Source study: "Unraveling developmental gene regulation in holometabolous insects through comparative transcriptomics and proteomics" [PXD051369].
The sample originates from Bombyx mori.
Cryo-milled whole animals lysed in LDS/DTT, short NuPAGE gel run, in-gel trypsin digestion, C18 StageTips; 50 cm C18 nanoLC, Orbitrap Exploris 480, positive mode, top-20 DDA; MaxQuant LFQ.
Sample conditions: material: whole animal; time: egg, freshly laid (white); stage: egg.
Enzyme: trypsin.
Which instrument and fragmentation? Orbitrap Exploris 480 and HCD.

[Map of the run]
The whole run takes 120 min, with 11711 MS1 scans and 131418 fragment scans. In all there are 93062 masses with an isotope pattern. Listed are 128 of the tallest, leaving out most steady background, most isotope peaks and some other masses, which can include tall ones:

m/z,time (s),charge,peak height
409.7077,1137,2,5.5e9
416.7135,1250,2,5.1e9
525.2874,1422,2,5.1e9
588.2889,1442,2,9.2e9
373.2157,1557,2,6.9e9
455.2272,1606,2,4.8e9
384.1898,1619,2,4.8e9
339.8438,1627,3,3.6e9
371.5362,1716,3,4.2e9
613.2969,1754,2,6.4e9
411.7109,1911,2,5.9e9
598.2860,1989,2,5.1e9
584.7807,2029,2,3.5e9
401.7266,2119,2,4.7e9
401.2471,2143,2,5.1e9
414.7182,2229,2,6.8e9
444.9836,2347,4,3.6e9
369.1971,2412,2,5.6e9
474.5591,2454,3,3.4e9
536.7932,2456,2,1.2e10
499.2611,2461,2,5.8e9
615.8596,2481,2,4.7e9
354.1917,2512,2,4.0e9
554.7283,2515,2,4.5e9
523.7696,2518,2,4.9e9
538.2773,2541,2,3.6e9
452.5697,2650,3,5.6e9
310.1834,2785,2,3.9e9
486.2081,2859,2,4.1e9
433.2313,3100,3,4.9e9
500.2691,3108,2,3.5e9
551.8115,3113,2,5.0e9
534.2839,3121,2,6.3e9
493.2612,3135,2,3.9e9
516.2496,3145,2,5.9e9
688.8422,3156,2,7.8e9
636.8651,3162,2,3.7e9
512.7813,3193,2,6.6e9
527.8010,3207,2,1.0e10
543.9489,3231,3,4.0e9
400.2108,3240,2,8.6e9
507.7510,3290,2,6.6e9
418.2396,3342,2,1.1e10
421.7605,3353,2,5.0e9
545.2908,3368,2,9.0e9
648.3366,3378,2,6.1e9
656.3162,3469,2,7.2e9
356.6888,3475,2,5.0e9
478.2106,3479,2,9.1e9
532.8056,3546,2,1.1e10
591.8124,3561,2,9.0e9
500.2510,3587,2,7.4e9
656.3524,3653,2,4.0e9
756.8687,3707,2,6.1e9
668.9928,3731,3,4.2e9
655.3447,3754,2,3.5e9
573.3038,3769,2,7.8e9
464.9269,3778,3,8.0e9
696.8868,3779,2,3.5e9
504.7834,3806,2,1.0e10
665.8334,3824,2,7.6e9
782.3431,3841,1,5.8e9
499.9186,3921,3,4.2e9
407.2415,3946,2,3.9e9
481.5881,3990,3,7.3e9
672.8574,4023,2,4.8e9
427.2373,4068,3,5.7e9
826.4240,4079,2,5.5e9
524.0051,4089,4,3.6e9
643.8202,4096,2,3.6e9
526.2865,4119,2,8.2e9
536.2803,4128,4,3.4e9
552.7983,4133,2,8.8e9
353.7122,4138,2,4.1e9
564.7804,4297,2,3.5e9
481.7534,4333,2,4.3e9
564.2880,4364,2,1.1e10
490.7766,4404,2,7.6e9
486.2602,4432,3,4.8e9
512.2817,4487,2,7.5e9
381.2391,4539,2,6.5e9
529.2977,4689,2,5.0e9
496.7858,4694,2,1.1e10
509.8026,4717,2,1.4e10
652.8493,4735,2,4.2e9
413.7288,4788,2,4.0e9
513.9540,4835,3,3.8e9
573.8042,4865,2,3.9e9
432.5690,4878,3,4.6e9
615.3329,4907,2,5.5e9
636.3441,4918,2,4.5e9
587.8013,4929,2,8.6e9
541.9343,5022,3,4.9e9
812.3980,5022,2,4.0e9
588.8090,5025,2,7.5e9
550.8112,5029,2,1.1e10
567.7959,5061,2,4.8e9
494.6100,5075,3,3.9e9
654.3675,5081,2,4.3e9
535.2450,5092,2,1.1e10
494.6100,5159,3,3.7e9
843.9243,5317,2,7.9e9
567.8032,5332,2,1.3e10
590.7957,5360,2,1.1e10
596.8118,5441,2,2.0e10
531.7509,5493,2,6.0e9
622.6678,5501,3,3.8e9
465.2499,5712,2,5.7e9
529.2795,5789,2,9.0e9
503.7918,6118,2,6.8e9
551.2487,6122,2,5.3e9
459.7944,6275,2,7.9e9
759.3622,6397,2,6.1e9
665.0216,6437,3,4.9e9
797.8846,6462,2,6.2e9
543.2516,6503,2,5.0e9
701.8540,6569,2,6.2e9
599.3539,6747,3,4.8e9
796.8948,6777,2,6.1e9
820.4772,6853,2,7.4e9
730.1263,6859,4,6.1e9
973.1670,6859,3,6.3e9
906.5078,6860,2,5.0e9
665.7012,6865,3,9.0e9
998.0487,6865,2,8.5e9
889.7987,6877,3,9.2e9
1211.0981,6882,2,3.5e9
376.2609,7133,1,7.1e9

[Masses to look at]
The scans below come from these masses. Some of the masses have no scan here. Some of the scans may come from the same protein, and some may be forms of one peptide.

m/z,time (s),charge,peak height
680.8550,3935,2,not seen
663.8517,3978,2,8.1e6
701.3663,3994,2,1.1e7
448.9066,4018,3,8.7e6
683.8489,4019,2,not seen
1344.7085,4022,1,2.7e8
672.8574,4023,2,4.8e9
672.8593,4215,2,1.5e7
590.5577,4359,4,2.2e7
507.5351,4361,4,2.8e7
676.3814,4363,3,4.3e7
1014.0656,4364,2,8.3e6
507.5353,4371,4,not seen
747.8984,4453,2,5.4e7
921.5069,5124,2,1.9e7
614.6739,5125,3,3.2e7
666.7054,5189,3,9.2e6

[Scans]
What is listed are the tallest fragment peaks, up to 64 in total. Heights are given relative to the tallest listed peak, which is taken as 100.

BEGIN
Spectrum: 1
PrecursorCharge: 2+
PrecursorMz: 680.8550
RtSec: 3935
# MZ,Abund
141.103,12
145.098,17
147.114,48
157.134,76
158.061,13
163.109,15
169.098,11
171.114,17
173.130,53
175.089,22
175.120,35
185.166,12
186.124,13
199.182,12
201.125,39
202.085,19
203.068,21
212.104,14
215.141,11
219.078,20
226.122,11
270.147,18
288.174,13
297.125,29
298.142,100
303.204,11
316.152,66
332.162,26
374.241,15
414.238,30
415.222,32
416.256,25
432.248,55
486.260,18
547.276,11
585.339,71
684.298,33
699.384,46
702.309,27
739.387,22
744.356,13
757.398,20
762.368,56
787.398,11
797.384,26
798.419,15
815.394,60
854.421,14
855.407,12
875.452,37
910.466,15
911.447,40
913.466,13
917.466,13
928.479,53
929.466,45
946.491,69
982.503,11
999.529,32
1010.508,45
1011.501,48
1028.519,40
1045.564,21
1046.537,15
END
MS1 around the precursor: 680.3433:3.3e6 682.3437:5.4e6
ID: DSLVAISQDP[+15.9949]ATK - 70%
Fragment assignments: 298.142 [b(3)-H2O]; 946.491 [y(9)]; 316.152 [b(3)]; 762.368 [y(7)]; 432.248 [y(4)]; 928.479 [y(9)-H2O]; 173.130 [SL-CO internal]; 147.114 [y(1)]; 929.466 [b(9)]; 911.447 [b(9)-H2O]; 201.125 [SL internal]; 875.452 [y(8)]; 415.222 [b(4)]; 414.238 [y(4)-H2O]; 203.068 [b(2)]; 1045.564 [y(10)]; 486.260 [b(5)]; 171.114 [VA internal]; 744.356 [y(7)-H2O]; 547.276 [y(5)]

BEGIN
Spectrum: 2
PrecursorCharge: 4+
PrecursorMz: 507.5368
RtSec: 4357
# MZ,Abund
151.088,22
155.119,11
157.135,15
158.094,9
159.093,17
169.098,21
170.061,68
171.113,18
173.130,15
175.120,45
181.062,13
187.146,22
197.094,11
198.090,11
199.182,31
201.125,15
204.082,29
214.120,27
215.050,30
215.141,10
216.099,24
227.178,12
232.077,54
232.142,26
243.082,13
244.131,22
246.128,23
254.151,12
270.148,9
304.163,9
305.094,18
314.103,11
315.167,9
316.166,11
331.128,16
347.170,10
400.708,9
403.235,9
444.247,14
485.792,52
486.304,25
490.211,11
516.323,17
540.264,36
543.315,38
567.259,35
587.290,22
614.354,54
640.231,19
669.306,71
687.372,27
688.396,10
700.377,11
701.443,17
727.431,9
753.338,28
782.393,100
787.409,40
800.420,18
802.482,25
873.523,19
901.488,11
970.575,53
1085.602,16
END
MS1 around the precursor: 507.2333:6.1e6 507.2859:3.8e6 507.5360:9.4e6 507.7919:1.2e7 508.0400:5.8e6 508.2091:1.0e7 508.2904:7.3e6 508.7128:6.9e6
ID: KDSLVAISQDPATK[+57.0215]IVER - 90%
Fragment assignments: 614.354 [b(6)]; 970.575 [y(8)]; 485.792 [y(8)²⁺]; 175.120 [y(1)]; 543.315 [b(5)]; 802.482 [y(6)]; 244.131 [b(2)]; 873.523 [y(7)]; 516.323 [y(4)]; 701.443 [y(5)]; 1085.602 [y(9)]; 331.128 [SQD internal]; 444.247 [b(4)]; 158.094 [y(1)-NH3]; 304.163 [y(2)]; 727.431 [b(7)]; 403.235 [y(3)]; 270.148 [PAT internal]

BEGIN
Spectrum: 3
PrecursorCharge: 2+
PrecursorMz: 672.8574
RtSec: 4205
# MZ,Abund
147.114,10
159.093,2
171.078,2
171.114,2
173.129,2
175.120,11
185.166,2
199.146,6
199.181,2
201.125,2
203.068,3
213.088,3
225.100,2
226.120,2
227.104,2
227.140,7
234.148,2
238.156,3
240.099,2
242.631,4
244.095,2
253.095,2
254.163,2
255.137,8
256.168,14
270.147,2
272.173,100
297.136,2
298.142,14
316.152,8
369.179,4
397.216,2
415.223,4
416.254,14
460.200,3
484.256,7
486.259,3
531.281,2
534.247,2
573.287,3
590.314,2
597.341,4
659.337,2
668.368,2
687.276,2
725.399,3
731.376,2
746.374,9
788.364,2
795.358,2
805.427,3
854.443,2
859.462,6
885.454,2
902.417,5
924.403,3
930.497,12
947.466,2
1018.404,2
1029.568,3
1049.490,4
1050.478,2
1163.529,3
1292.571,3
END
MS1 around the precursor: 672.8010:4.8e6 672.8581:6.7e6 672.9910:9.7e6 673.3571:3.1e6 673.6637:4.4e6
ID: DSLVAISQDPATK - 99%
Fragment assignments: 416.254 [y(4)]; 298.142 [b(3)-H2O]; 930.497 [y(9)]; 147.114 [y(1)]; 746.374 [y(7)]; 316.152 [b(3)]; 859.462 [y(8)]; 415.223 [b(4)]; 1029.568 [y(10)]; 203.068 [b(2)]; 486.259 [b(5)]; 270.147 [PAT internal]; 659.337 [y(6)]; 397.216 [b(4)-H2O]; 531.281 [y(5)]; 668.368 [b(7)-H2O]

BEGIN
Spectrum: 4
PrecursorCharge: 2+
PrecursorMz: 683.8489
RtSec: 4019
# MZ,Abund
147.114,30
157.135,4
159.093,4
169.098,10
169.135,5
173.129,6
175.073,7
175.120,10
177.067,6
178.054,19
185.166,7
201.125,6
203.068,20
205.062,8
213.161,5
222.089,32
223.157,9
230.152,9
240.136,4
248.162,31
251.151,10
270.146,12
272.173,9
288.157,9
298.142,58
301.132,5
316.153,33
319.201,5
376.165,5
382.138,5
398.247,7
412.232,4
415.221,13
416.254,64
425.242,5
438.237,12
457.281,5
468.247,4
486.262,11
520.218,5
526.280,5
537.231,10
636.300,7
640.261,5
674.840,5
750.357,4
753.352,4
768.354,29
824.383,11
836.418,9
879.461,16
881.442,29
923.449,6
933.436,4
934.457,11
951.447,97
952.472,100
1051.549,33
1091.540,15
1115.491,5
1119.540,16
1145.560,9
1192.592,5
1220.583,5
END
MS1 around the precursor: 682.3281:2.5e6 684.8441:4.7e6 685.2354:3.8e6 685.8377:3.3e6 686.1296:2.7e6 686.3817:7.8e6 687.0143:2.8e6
Against scan 3, this peptide measures about 21.98 Da heavier. The peaks in common include scan 3's b(2), b(3), b(4), b(5), y(1) and y(4). Moved by the same mass: that scan's y(7) to 768.354, y(8) to 881.442, y(9) to 952.472, y(10) to 1051.549.
ID: DSLVAISQDPATK, carrying a sodium ion in place of a proton (+21.982 Da) at an undetermined site - 90%
Fragment assignments: 952.472 [y(9)]; 951.447 [b(9)]; 416.254 [y(4)]; 298.142 [b(3)-H2O]; 1051.549 [y(10)]; 316.153 [b(3)]; 248.162 [y(2)]; 147.114 [y(1)]; 881.442 [y(8)]; 768.354 [y(7)]; 203.068 [b(2)]; 1119.540 [b(11)]; 1091.540 [a(11)]; 415.221 [b(4)]; 270.146 [PAT internal]; 486.262 [b(5)]; 934.457 [y(9)-H2O]; 169.098 [PA internal]; 230.152 [y(2)-H2O]; 288.157 [a(3)]; 175.073 [a(2)]; 185.166 [LV-CO internal]; 398.247 [y(4)-H2O]; 173.129 [SL-CO internal]; 201.125 [SL internal]; 923.449 [a(9)]; 1220.583 [b(12)]; 674.840 [p-H2O²⁺]; 319.201 [y(3)]; 1192.592 [a(12)]; 376.165 [y(7)-NH3²⁺]; 213.161 [LV internal]; 526.280 [y(10)²⁺]; 468.247 [b(5)-H2O]; 933.436 [b(9)-H2O]

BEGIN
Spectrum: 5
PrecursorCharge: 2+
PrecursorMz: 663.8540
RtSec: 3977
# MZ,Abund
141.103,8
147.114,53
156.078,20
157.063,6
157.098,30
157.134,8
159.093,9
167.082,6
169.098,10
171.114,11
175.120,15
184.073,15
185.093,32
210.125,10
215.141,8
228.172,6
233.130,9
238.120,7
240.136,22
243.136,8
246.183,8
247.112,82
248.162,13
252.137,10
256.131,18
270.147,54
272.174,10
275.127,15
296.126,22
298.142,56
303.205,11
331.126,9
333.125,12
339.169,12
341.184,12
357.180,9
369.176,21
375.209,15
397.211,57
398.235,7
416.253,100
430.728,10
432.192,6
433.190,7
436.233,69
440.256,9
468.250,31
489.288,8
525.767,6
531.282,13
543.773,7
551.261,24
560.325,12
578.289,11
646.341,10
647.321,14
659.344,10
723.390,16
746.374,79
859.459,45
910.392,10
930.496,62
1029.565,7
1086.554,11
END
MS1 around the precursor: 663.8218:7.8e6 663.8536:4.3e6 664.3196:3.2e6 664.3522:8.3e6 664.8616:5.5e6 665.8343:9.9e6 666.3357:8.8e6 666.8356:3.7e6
Against scan 3, the neutral mass is about 18.01 Da lighter. The peaks in common include scan 3's y(1), y(4), y(5), y(6), y(7), y(8), y(9) and y(10). Shifted by that mass: that scan's b(3) to 298.142, b(4) to 397.211, b(5) to 468.250.
ID: D[-18.0106]SLVAISQDPATK - 55%; alternatively DS[-18.0106]LVAISQDPATK - 30%
The doubt is over which residue is modified.
Fragment assignments (best match): 416.253 [y(4)]; 746.374 [y(7)]; 930.496 [y(9)]; 397.211 [b(4)]; 298.142 [b(3)]; 270.147 [a(3)]; 147.114 [y(1)]; 859.459 [y(8)]; 468.250 [b(5)]; 531.282 [y(5)]; 248.162 [y(2)]; 171.114 [VA internal]; 169.098 [PA internal]; 659.344 [y(6)]; 331.126 [SQD internal]; 440.256 [a(5)]; 141.103 [PA-CO internal]; 1029.565 [y(10)]; 157.063 [a(2)]

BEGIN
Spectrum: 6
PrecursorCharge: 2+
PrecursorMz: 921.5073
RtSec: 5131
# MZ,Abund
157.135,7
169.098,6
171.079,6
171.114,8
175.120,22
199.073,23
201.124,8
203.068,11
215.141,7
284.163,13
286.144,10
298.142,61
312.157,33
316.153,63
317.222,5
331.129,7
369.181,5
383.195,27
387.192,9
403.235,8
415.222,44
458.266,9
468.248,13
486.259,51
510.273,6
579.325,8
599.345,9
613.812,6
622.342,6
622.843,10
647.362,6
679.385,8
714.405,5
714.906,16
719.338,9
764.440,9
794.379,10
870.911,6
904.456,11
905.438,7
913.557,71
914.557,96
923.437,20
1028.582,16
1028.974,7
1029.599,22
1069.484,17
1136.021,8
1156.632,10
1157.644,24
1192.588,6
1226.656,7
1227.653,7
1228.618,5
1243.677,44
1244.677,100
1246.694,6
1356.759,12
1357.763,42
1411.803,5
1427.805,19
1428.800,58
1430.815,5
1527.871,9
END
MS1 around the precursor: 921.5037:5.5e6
Against scan 3, this peptide measures about 497.30 Da heavier. Shared peaks include that scan's b(2), b(3), b(4) and b(5). Shifted by that mass: that scan's y(4) to 913.557 (y(8) here), y(5) to 1028.582 (y(9) here), y(6) to 1156.632 (y(10) here), y(7) to 1243.677 (y(11) here), y(8) to 1356.759 (y(12) here).
ID: DSLVAISQDPATKIVER - 99%
Fragment assignments: 913.557 [y(8)]; 316.153 [b(3)]; 298.142 [b(3)-H2O]; 486.259 [b(5)]; 415.222 [b(4)]; 1243.677 [y(11)]; 175.120 [y(1)]; 1427.805 [y(13)]; 1028.582 [y(9)]; 468.248 [b(5)-H2O]; 1356.759 [y(12)]; 203.068 [b(2)]; 1156.632 [y(10)]; 599.345 [b(6)]; 458.266 [a(5)]; 403.235 [y(3)]; 1227.653 [y(11)-NH3 isotope]; 331.129 [SQD internal]; 1226.656 [y(11)-NH3]; 622.342 [y(11)²⁺]; 714.405 [y(13)²⁺]

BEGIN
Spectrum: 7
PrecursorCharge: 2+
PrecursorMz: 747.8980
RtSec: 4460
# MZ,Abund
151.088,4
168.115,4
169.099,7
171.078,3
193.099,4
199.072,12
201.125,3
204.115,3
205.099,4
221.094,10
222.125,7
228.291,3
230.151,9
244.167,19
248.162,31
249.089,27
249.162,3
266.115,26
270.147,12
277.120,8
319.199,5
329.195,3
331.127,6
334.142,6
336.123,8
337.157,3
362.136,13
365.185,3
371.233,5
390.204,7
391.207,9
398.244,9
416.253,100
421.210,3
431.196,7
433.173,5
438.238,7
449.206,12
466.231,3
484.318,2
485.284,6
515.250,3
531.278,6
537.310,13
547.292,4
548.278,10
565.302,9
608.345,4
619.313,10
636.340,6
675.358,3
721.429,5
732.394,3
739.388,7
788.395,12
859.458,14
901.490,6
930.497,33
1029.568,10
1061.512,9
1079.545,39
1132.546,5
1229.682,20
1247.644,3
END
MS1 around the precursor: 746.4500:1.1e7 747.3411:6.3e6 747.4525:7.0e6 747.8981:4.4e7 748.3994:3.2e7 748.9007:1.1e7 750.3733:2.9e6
Relative to scan 4, the neutral mass is about 128.10 Da heavier. The peaks in common include that scan's y(2), y(3) and y(4). Shifted by that mass: scan 4's b(9) to 1079.545 (b(10) here), b(11) to 1247.644 (b(12) here).
ID: KDSLVAISQDPATK with a sodium ion in place of a proton (+21.982 Da) (unlocalised) - 90%
Fragment assignments: 416.253 [y(4)]; 1079.545 [b(10)]; 930.497 [y(9)]; 248.162 [y(2)]; 249.089 [b(2)-NH3]; 266.115 [b(2)]; 1229.682 [y(12)]; 859.458 [y(8)]; 537.310 [a(5)]; 270.147 [PAT internal]; 449.206 [b(4)-NH3]; 619.313 [b(6)-NH3]; 548.278 [b(5)-NH3]; 1029.568 [y(10)]; 398.244 [y(4)-H2O]; 565.302 [b(5)]; 230.151 [y(2)-H2O]; 336.123 [b(3)-NH3]; 169.099 [PA internal]; 739.388 [p-NH3²⁺]; 438.238 [a(4)]; 531.278 [y(5)]; 331.127 [SQD internal]; 636.340 [b(6)]; 319.199 [y(3)]; 371.233 [SLVA internal]; 608.345 [a(6)]; 547.292 [b(5)-H2O]; 201.125 [SL internal]; 466.231 [b(4)]; 1247.644 [b(12)]; 732.394 [b(7)-NH3]

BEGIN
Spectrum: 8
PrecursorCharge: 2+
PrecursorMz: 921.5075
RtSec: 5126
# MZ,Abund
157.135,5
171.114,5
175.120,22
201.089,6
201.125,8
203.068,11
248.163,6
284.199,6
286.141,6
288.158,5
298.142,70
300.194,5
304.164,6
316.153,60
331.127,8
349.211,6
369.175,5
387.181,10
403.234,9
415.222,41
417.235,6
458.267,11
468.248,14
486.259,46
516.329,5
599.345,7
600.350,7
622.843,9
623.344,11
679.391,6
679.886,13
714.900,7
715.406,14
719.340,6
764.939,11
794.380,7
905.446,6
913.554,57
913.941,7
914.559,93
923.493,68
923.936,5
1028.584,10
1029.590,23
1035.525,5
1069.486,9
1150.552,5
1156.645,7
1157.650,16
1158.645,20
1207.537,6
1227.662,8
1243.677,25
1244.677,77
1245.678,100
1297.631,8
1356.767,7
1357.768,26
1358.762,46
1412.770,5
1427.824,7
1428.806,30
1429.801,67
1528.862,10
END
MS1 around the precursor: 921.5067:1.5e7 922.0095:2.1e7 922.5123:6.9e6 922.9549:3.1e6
Same precursor as scan 6 and at about the same time. The peaks in common include scan 6's b(6), y(1), y(3), y(8), y(9), y(10), y(11) and y(12).
ID: DSLVAISQDPATKIVER - 99%
Fragment assignments: 298.142 [b(3)-H2O]; 316.153 [b(3)]; 913.554 [y(8)]; 486.259 [b(5)]; 415.222 [b(4)]; 1243.677 [y(11)]; 175.120 [y(1)]; 468.248 [b(5)-H2O]; 203.068 [b(2)]; 458.267 [a(5)]; 1028.584 [y(9)]; 403.234 [y(3)]; 331.127 [SQD internal]; 1356.767 [y(12)]; 1156.645 [y(10)]; 599.345 [b(6)]; 284.199 [LVA internal]; 304.164 [y(2)]; 300.194 [SLV internal]; 288.158 [a(3)]

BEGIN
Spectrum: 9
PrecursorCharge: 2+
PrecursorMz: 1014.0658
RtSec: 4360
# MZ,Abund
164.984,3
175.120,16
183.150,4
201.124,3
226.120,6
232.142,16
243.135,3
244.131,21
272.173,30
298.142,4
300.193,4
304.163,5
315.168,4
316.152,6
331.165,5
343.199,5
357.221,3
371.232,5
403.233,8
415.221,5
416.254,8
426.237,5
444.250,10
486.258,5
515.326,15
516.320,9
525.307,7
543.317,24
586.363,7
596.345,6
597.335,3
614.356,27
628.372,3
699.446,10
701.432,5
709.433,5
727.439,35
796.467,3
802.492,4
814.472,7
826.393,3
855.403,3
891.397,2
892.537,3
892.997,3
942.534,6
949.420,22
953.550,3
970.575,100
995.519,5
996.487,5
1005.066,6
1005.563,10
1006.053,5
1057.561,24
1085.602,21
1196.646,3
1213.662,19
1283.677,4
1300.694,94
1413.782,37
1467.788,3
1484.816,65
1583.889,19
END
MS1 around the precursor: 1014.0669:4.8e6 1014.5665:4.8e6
The same neutral mass as scan 2, in a different charge state and at about the same time. Recurring here: scan 2's b(7), y(1), y(2), y(3), y(4), y(5), y(8) and y(9).
ID: KDSLVAISQDPATK[+57.0215]IVER - 90%
Fragment assignments: 970.575 [y(8)]; 1300.694 [y(11)]; 1484.816 [y(13)]; 1413.782 [y(12)]; 727.439 [b(7)]; 614.356 [b(6)]; 1057.561 [b(10)]; 543.317 [b(5)]; 244.131 [b(2)]; 1085.602 [y(9)]; 1583.889 [y(14)]; 1213.662 [y(10)]; 175.120 [y(1)]; 515.326 [a(5)]; 444.250 [b(4)]; 1005.563 [p-NH3²⁺]; 699.446 [a(7)]; 516.320 [y(4)]; 403.233 [y(3)]; 416.254 [a(4)]; 586.363 [a(6)]; 525.307 [b(5)-H2O]; 814.472 [b(8)]; 226.120 [b(2)-H2O]; 1005.066 [p-H2O²⁺]; 596.345 [b(6)-H2O]; 316.152 [DSL internal]; 942.534 [b(9)]; 371.232 [SLVA internal]; 415.221 [DSLV internal]; 331.165 [b(3)]; 701.432 [y(5)]; 709.433 [b(7)-H2O]; 304.163 [y(2)]; 426.237 [b(4)-H2O]; 300.193 [SLV internal]; 1283.677 [y(11)-NH3]; 298.142 [DSL-H2O internal]; 1196.646 [y(10)-NH3]; 201.124 [SL internal]; 796.467 [b(8)-H2O]; 953.550 [y(8)-NH3]; 1467.788 [y(13)-NH3]

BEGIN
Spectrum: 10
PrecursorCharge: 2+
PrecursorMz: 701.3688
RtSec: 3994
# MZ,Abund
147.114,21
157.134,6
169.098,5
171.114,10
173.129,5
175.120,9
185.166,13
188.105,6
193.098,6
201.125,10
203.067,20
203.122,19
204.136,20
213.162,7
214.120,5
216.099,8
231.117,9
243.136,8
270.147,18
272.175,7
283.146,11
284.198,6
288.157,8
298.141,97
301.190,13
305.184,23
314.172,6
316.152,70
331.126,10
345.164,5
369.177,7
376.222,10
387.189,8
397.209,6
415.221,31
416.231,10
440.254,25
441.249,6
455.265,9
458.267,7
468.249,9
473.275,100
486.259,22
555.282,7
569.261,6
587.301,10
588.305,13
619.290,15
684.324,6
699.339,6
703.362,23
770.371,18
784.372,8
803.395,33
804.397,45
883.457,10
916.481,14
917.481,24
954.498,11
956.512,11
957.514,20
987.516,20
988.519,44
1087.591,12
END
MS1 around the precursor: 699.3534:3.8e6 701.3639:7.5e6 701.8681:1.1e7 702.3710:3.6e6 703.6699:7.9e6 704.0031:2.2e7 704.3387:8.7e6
ID: unknown

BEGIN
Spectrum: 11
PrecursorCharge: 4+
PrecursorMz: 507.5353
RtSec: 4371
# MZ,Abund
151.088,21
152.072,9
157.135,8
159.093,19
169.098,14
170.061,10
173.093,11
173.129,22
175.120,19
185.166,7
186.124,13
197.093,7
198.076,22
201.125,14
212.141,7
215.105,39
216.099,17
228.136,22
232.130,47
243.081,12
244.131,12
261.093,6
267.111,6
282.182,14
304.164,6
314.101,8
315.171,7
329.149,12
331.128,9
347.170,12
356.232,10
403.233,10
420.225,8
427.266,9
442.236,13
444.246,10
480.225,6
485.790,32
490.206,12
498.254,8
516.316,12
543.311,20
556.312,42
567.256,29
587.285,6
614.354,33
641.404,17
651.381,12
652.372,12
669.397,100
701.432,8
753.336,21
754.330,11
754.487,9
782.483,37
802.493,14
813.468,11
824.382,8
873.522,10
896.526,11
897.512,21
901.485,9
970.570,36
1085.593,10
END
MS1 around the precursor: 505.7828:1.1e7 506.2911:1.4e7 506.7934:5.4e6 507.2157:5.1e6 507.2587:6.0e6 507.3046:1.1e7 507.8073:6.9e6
The same neutral mass as scan 9, in a different charge state and at about the same time. Shared peaks include scan 9's b(6), y(1), y(2), y(3), y(4), y(5), y(8) and y(9).
ID: KDSLVAISQDPATK[+57.0215]IVER - 90%
Fragment assignments: 970.570 [y(8)]; 614.354 [b(6)]; 485.790 [y(8)²⁺]; 543.311 [b(5)]; 175.120 [y(1)]; 802.493 [y(6)]; 516.316 [y(4)]; 244.131 [b(2)]; 444.246 [b(4)]; 403.233 [y(3)]; 1085.593 [y(9)]; 873.522 [y(7)]; 331.128 [SQD internal]; 701.432 [y(5)]; 304.164 [y(2)]

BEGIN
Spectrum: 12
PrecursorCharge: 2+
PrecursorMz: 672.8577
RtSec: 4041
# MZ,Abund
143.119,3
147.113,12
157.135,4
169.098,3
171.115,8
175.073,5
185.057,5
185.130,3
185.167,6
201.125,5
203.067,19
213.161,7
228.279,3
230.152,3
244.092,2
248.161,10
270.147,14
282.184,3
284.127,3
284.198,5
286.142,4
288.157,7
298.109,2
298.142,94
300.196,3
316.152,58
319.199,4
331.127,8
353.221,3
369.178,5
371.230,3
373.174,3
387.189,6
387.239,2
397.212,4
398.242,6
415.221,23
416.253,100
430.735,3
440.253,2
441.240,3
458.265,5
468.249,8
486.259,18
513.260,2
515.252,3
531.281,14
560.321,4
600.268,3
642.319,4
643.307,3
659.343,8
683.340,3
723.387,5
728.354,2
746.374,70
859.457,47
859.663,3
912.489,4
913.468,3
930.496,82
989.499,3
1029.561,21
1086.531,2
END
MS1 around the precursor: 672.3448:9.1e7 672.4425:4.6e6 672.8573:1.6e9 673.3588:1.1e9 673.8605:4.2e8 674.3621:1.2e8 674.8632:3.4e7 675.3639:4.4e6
The same precursor as scan 3, but 3 min earlier. The peaks in common include that scan's y(1), y(4), y(5), y(6), y(7), y(8), y(9) and y(10).
ID: DSLVAISQDPATK - 99%
Fragment assignments: 416.253 [y(4)]; 298.142 [b(3)-H2O]; 930.496 [y(9)]; 746.374 [y(7)]; 316.152 [b(3)]; 859.457 [y(8)]; 415.221 [b(4)]; 1029.561 [y(10)]; 203.067 [b(2)]; 486.259 [b(5)]; 531.281 [y(5)]; 270.147 [PAT internal]; 147.113 [y(1)]; 248.161 [y(2)]; 331.127 [SQD internal]; 171.115 [VA internal]; 468.249 [b(5)-H2O]; 659.343 [y(6)]; 288.157 [a(3)]; 213.161 [LV internal]; 185.167 [LV-CO internal]; 398.242 [y(4)-H2O]; 284.198 [LVA internal]; 458.265 [a(5)]; 185.057 [b(2)-H2O]; 175.073 [a(2)]; 201.125 [SL internal]; 319.199 [y(3)]; 642.319 [y(6)-NH3]; 397.212 [b(4)-H2O]; 157.135 [AI-CO internal]; 912.489 [y(9)-H2O]; 169.098 [PA internal]; 143.119 [VA-CO internal]; 282.184 [SLV-H2O internal]; 300.196 [SLV internal]; 230.152 [y(2)-H2O]; 185.130 [AI internal]; 284.127 [DPA internal]; 371.230 [SLVA internal]; 913.468 [y(9)-NH3]; 244.092 [QD internal]

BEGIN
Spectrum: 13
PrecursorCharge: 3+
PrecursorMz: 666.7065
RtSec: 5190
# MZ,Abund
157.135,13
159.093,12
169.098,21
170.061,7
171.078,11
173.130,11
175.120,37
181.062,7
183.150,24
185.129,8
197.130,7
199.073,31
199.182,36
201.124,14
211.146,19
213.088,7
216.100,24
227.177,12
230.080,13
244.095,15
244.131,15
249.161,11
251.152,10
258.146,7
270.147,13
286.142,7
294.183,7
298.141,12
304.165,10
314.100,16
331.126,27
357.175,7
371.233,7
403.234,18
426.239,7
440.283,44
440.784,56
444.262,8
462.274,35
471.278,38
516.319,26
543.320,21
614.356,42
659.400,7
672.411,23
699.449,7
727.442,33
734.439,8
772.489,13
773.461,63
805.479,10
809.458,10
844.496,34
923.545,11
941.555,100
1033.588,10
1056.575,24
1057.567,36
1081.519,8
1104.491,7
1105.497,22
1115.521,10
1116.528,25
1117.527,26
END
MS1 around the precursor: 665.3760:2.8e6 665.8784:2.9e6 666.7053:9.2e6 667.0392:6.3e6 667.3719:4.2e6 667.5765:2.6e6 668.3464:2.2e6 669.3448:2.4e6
Compared with scan 11, this peptide measures about 29.01 Da lighter. The peaks in common include scan 11's b(2), b(5), b(6), y(1), y(2), y(3) and y(4). Shifted by that mass, divided by the ion's charge: that scan's y(5) to 672.411, y(6) to 773.461, y(7) to 844.496, y(8) to 941.555, y(8)²⁺ to 471.278.
ID: KDSLVAISQDPATK[+27.9949]IVER - 90%
Fragment assignments: 941.555 [y(8)]; 773.461 [y(6)]; 614.356 [b(6)]; 471.278 [y(8)²⁺]; 175.120 [y(1)]; 1057.567 [b(10)]; 462.274 [y(8)-H2O²⁺]; 844.496 [y(7)]; 727.442 [b(7)]; 331.126 [SQD internal]; 516.319 [y(4)]; 1056.575 [y(9)]; 216.100 [SQ internal]; 672.411 [y(5)]; 543.320 [b(5)]; 169.098 [PA internal]; 403.234 [y(3)]; 244.131 [b(2)]; 244.095 [QD internal]; 201.124 [SL internal]; 157.135 [AI-CO internal]; 270.147 [PAT internal]; 173.130 [SL-CO internal]; 923.545 [y(8)-H2O]; 304.165 [y(2)]; 185.129 [AI internal]; 371.233 [TK[+27.9949]I internal]; 426.239 [b(4)-H2O]; 699.449 [a(7)]; 258.146 [TK[+27.9949] internal]; 213.088 [DP internal]

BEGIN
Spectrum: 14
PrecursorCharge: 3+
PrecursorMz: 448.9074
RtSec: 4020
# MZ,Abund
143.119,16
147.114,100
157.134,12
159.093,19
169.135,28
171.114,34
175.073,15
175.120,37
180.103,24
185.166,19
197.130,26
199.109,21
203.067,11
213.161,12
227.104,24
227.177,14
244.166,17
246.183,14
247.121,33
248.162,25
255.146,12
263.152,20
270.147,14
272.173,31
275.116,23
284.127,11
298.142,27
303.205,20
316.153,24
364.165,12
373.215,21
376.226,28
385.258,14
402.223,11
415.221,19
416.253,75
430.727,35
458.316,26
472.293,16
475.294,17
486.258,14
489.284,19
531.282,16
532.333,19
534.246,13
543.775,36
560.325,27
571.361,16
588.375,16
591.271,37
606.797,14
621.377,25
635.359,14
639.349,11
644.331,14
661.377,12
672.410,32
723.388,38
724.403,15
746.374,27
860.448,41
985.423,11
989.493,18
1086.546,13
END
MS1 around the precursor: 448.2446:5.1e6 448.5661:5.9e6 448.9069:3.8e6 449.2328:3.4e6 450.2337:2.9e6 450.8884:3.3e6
Same neutral mass as scan 3, in a different charge state, but 3 min earlier. Recurring here: that scan's b(2), b(3), b(4), b(5), y(1), y(4), y(5) and y(7).
ID: DSLVAISQDPATK - 99%
Fragment assignments: 147.114 [y(1)]; 416.253 [y(4)]; 746.374 [y(7)]; 298.142 [b(3)-H2O]; 248.162 [y(2)]; 316.153 [b(3)]; 415.221 [b(4)]; 531.282 [y(5)]; 175.073 [a(2)]; 486.258 [b(5)]; 270.147 [PAT internal]; 203.067 [b(2)]; 284.127 [DPA internal]

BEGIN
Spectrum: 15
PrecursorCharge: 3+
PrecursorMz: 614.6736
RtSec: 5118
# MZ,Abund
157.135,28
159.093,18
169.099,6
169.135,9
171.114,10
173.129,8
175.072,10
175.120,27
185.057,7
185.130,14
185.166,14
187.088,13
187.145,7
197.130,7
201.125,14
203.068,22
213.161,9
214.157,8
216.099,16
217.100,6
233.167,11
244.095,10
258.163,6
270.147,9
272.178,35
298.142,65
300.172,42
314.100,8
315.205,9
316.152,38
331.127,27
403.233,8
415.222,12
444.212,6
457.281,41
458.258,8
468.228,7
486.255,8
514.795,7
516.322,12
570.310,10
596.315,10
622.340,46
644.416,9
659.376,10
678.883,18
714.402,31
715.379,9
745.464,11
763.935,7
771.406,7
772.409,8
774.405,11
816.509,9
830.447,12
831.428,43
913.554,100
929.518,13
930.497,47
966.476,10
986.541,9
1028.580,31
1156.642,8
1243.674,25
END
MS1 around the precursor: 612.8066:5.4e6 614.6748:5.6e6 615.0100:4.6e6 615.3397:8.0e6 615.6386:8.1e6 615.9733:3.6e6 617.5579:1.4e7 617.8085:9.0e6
The same neutral mass as scan 6, at another charge and at about the same time. Recurring here: that scan's y(1), y(3), y(8), y(9), y(10), y(11), y(11)²⁺ and y(13)²⁺.
ID: DSLVAISQDPATKIVER - 99%
Fragment assignments: 913.554 [y(8)]; 298.142 [b(3)-H2O]; 622.340 [y(11)²⁺]; 457.281 [y(8)²⁺]; 316.152 [b(3)]; 1028.580 [y(9)]; 714.402 [y(13)²⁺]; 157.135 [AI-CO internal]; 331.127 [SQD internal]; 175.120 [y(1)]; 1243.674 [y(11)]; 203.068 [b(2)]; 678.883 [y(12)²⁺]; 216.099 [SQ internal]; 185.166 [LV-CO internal]; 201.125 [SL internal]; 185.130 [AI internal]; 415.222 [b(4)]; 516.322 [y(4)]; 745.464 [y(6)]; 244.095 [QD internal]; 570.310 [y(10)-NH3²⁺]; 171.114 [VA internal]; 175.072 [a(2)]; 644.416 [y(5)]; 213.161 [LV internal]; 270.147 [PAT internal]; 403.233 [y(3)]; 486.255 [b(5)]; 1156.642 [y(10)]; 173.129 [SL-CO internal]; 514.795 [y(9)²⁺]; 763.935 [y(14)²⁺]; 185.057 [b(2)-H2O]; 169.099 [PA internal]; 444.212 [ISQD internal]

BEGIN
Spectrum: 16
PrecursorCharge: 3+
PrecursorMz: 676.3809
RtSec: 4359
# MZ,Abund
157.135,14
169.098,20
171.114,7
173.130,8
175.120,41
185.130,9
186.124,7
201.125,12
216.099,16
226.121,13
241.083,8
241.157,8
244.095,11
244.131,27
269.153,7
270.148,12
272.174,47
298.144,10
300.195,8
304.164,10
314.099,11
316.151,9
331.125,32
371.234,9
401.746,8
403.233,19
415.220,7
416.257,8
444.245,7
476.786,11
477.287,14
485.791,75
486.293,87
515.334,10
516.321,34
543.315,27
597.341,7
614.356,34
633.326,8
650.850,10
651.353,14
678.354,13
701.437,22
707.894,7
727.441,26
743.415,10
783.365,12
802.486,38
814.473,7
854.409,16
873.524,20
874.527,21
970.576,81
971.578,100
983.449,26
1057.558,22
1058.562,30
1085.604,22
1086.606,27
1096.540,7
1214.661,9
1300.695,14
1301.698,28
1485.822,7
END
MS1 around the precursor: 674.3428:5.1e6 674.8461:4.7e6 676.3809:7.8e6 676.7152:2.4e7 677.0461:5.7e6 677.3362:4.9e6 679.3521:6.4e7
The same neutral mass as scan 2, in a different charge state and at about the same time. Shared peaks include scan 2's y(3), y(4), y(5), y(6), y(7), y(8), y(8)²⁺ and y(9).
ID: KDSLVAISQDPATK[+57.0215]IVER - 90%
Fragment assignments: 971.578 [y(8) isotope]; 486.293 [y(8)²⁺ isotope]; 970.576 [y(8)]; 485.791 [y(8)²⁺]; 175.120 [y(1)]; 802.486 [y(6)]; 516.321 [y(4)]; 614.356 [b(6)]; 331.125 [SQD internal]; 1086.606 [y(9) isotope]; 244.131 [b(2)]; 543.315 [b(5)]; 727.441 [b(7)]; 1057.558 [b(10)]; 701.437 [y(5)]; 1085.604 [y(9)]; 874.527 [y(7) isotope]; 169.098 [PA internal]; 873.524 [y(7)]; 403.233 [y(3)]; 216.099 [SQ internal]; 651.353 [y(11)²⁺ isotope]; 157.135 [AI-CO internal]; 1300.695 [y(11)]; 226.121 [b(2)-H2O]; 201.125 [SL internal]; 270.148 [PAT internal]; 244.095 [QD internal]; 476.786 [y(8)-H2O²⁺]; 304.164 [y(2)]; 298.144 [DSL-H2O internal]; 650.850 [y(11)²⁺]; 371.234 [SLVA internal]; 185.130 [AI internal]; 316.151 [DSL internal]; 401.746 [y(6)²⁺]; 300.195 [SLV internal]; 173.130 [SL-CO internal]; 415.220 [DSLV internal]; 814.473 [b(8)]; 444.245 [b(4)]; 171.114 [VA internal]

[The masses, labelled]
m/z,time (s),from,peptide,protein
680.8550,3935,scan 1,DSLVAISQDP[+15.9949]ATK (uncertain),"VG, if the peptide is right"
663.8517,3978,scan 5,D[-18.0106]SLVAISQDPATK (site uncertain),VG
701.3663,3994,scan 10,not assigned,-
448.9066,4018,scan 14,DSLVAISQDPATK,VG
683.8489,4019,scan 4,DSLVAISQDPATK with a sodium ion in place of a proton (+21.982 Da); the site is not settled,VG
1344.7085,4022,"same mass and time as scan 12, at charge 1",DSLVAISQDPATK,VG
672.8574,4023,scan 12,DSLVAISQDPATK,VG
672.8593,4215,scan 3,DSLVAISQDPATK,VG
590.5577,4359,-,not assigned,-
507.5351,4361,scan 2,KDSLVAISQDPATK[+57.0215]IVER,VG
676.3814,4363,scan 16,KDSLVAISQDPATK[+57.0215]IVER,VG
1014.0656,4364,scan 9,KDSLVAISQDPATK[+57.0215]IVER,VG
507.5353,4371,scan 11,KDSLVAISQDPATK[+57.0215]IVER,VG
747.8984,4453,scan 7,KDSLVAISQDPATK + a sodium ion in place of a proton (+21.982 Da) (site open),VG
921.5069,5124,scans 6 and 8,DSLVAISQDPATKIVER,VG
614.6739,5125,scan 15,DSLVAISQDPATKIVER,VG
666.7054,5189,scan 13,KDSLVAISQDPATK[+27.9949]IVER,VG

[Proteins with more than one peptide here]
- Scans 2, 3, 4, 5, 6, 7, 8, 9, 11, 12, 13, 14, 15 and 16: 4 peptides of Vitellogenin (VG, Q27309). These scans cover residues 1058-1075 of its 1782 residues. Scan 1 may belong here too.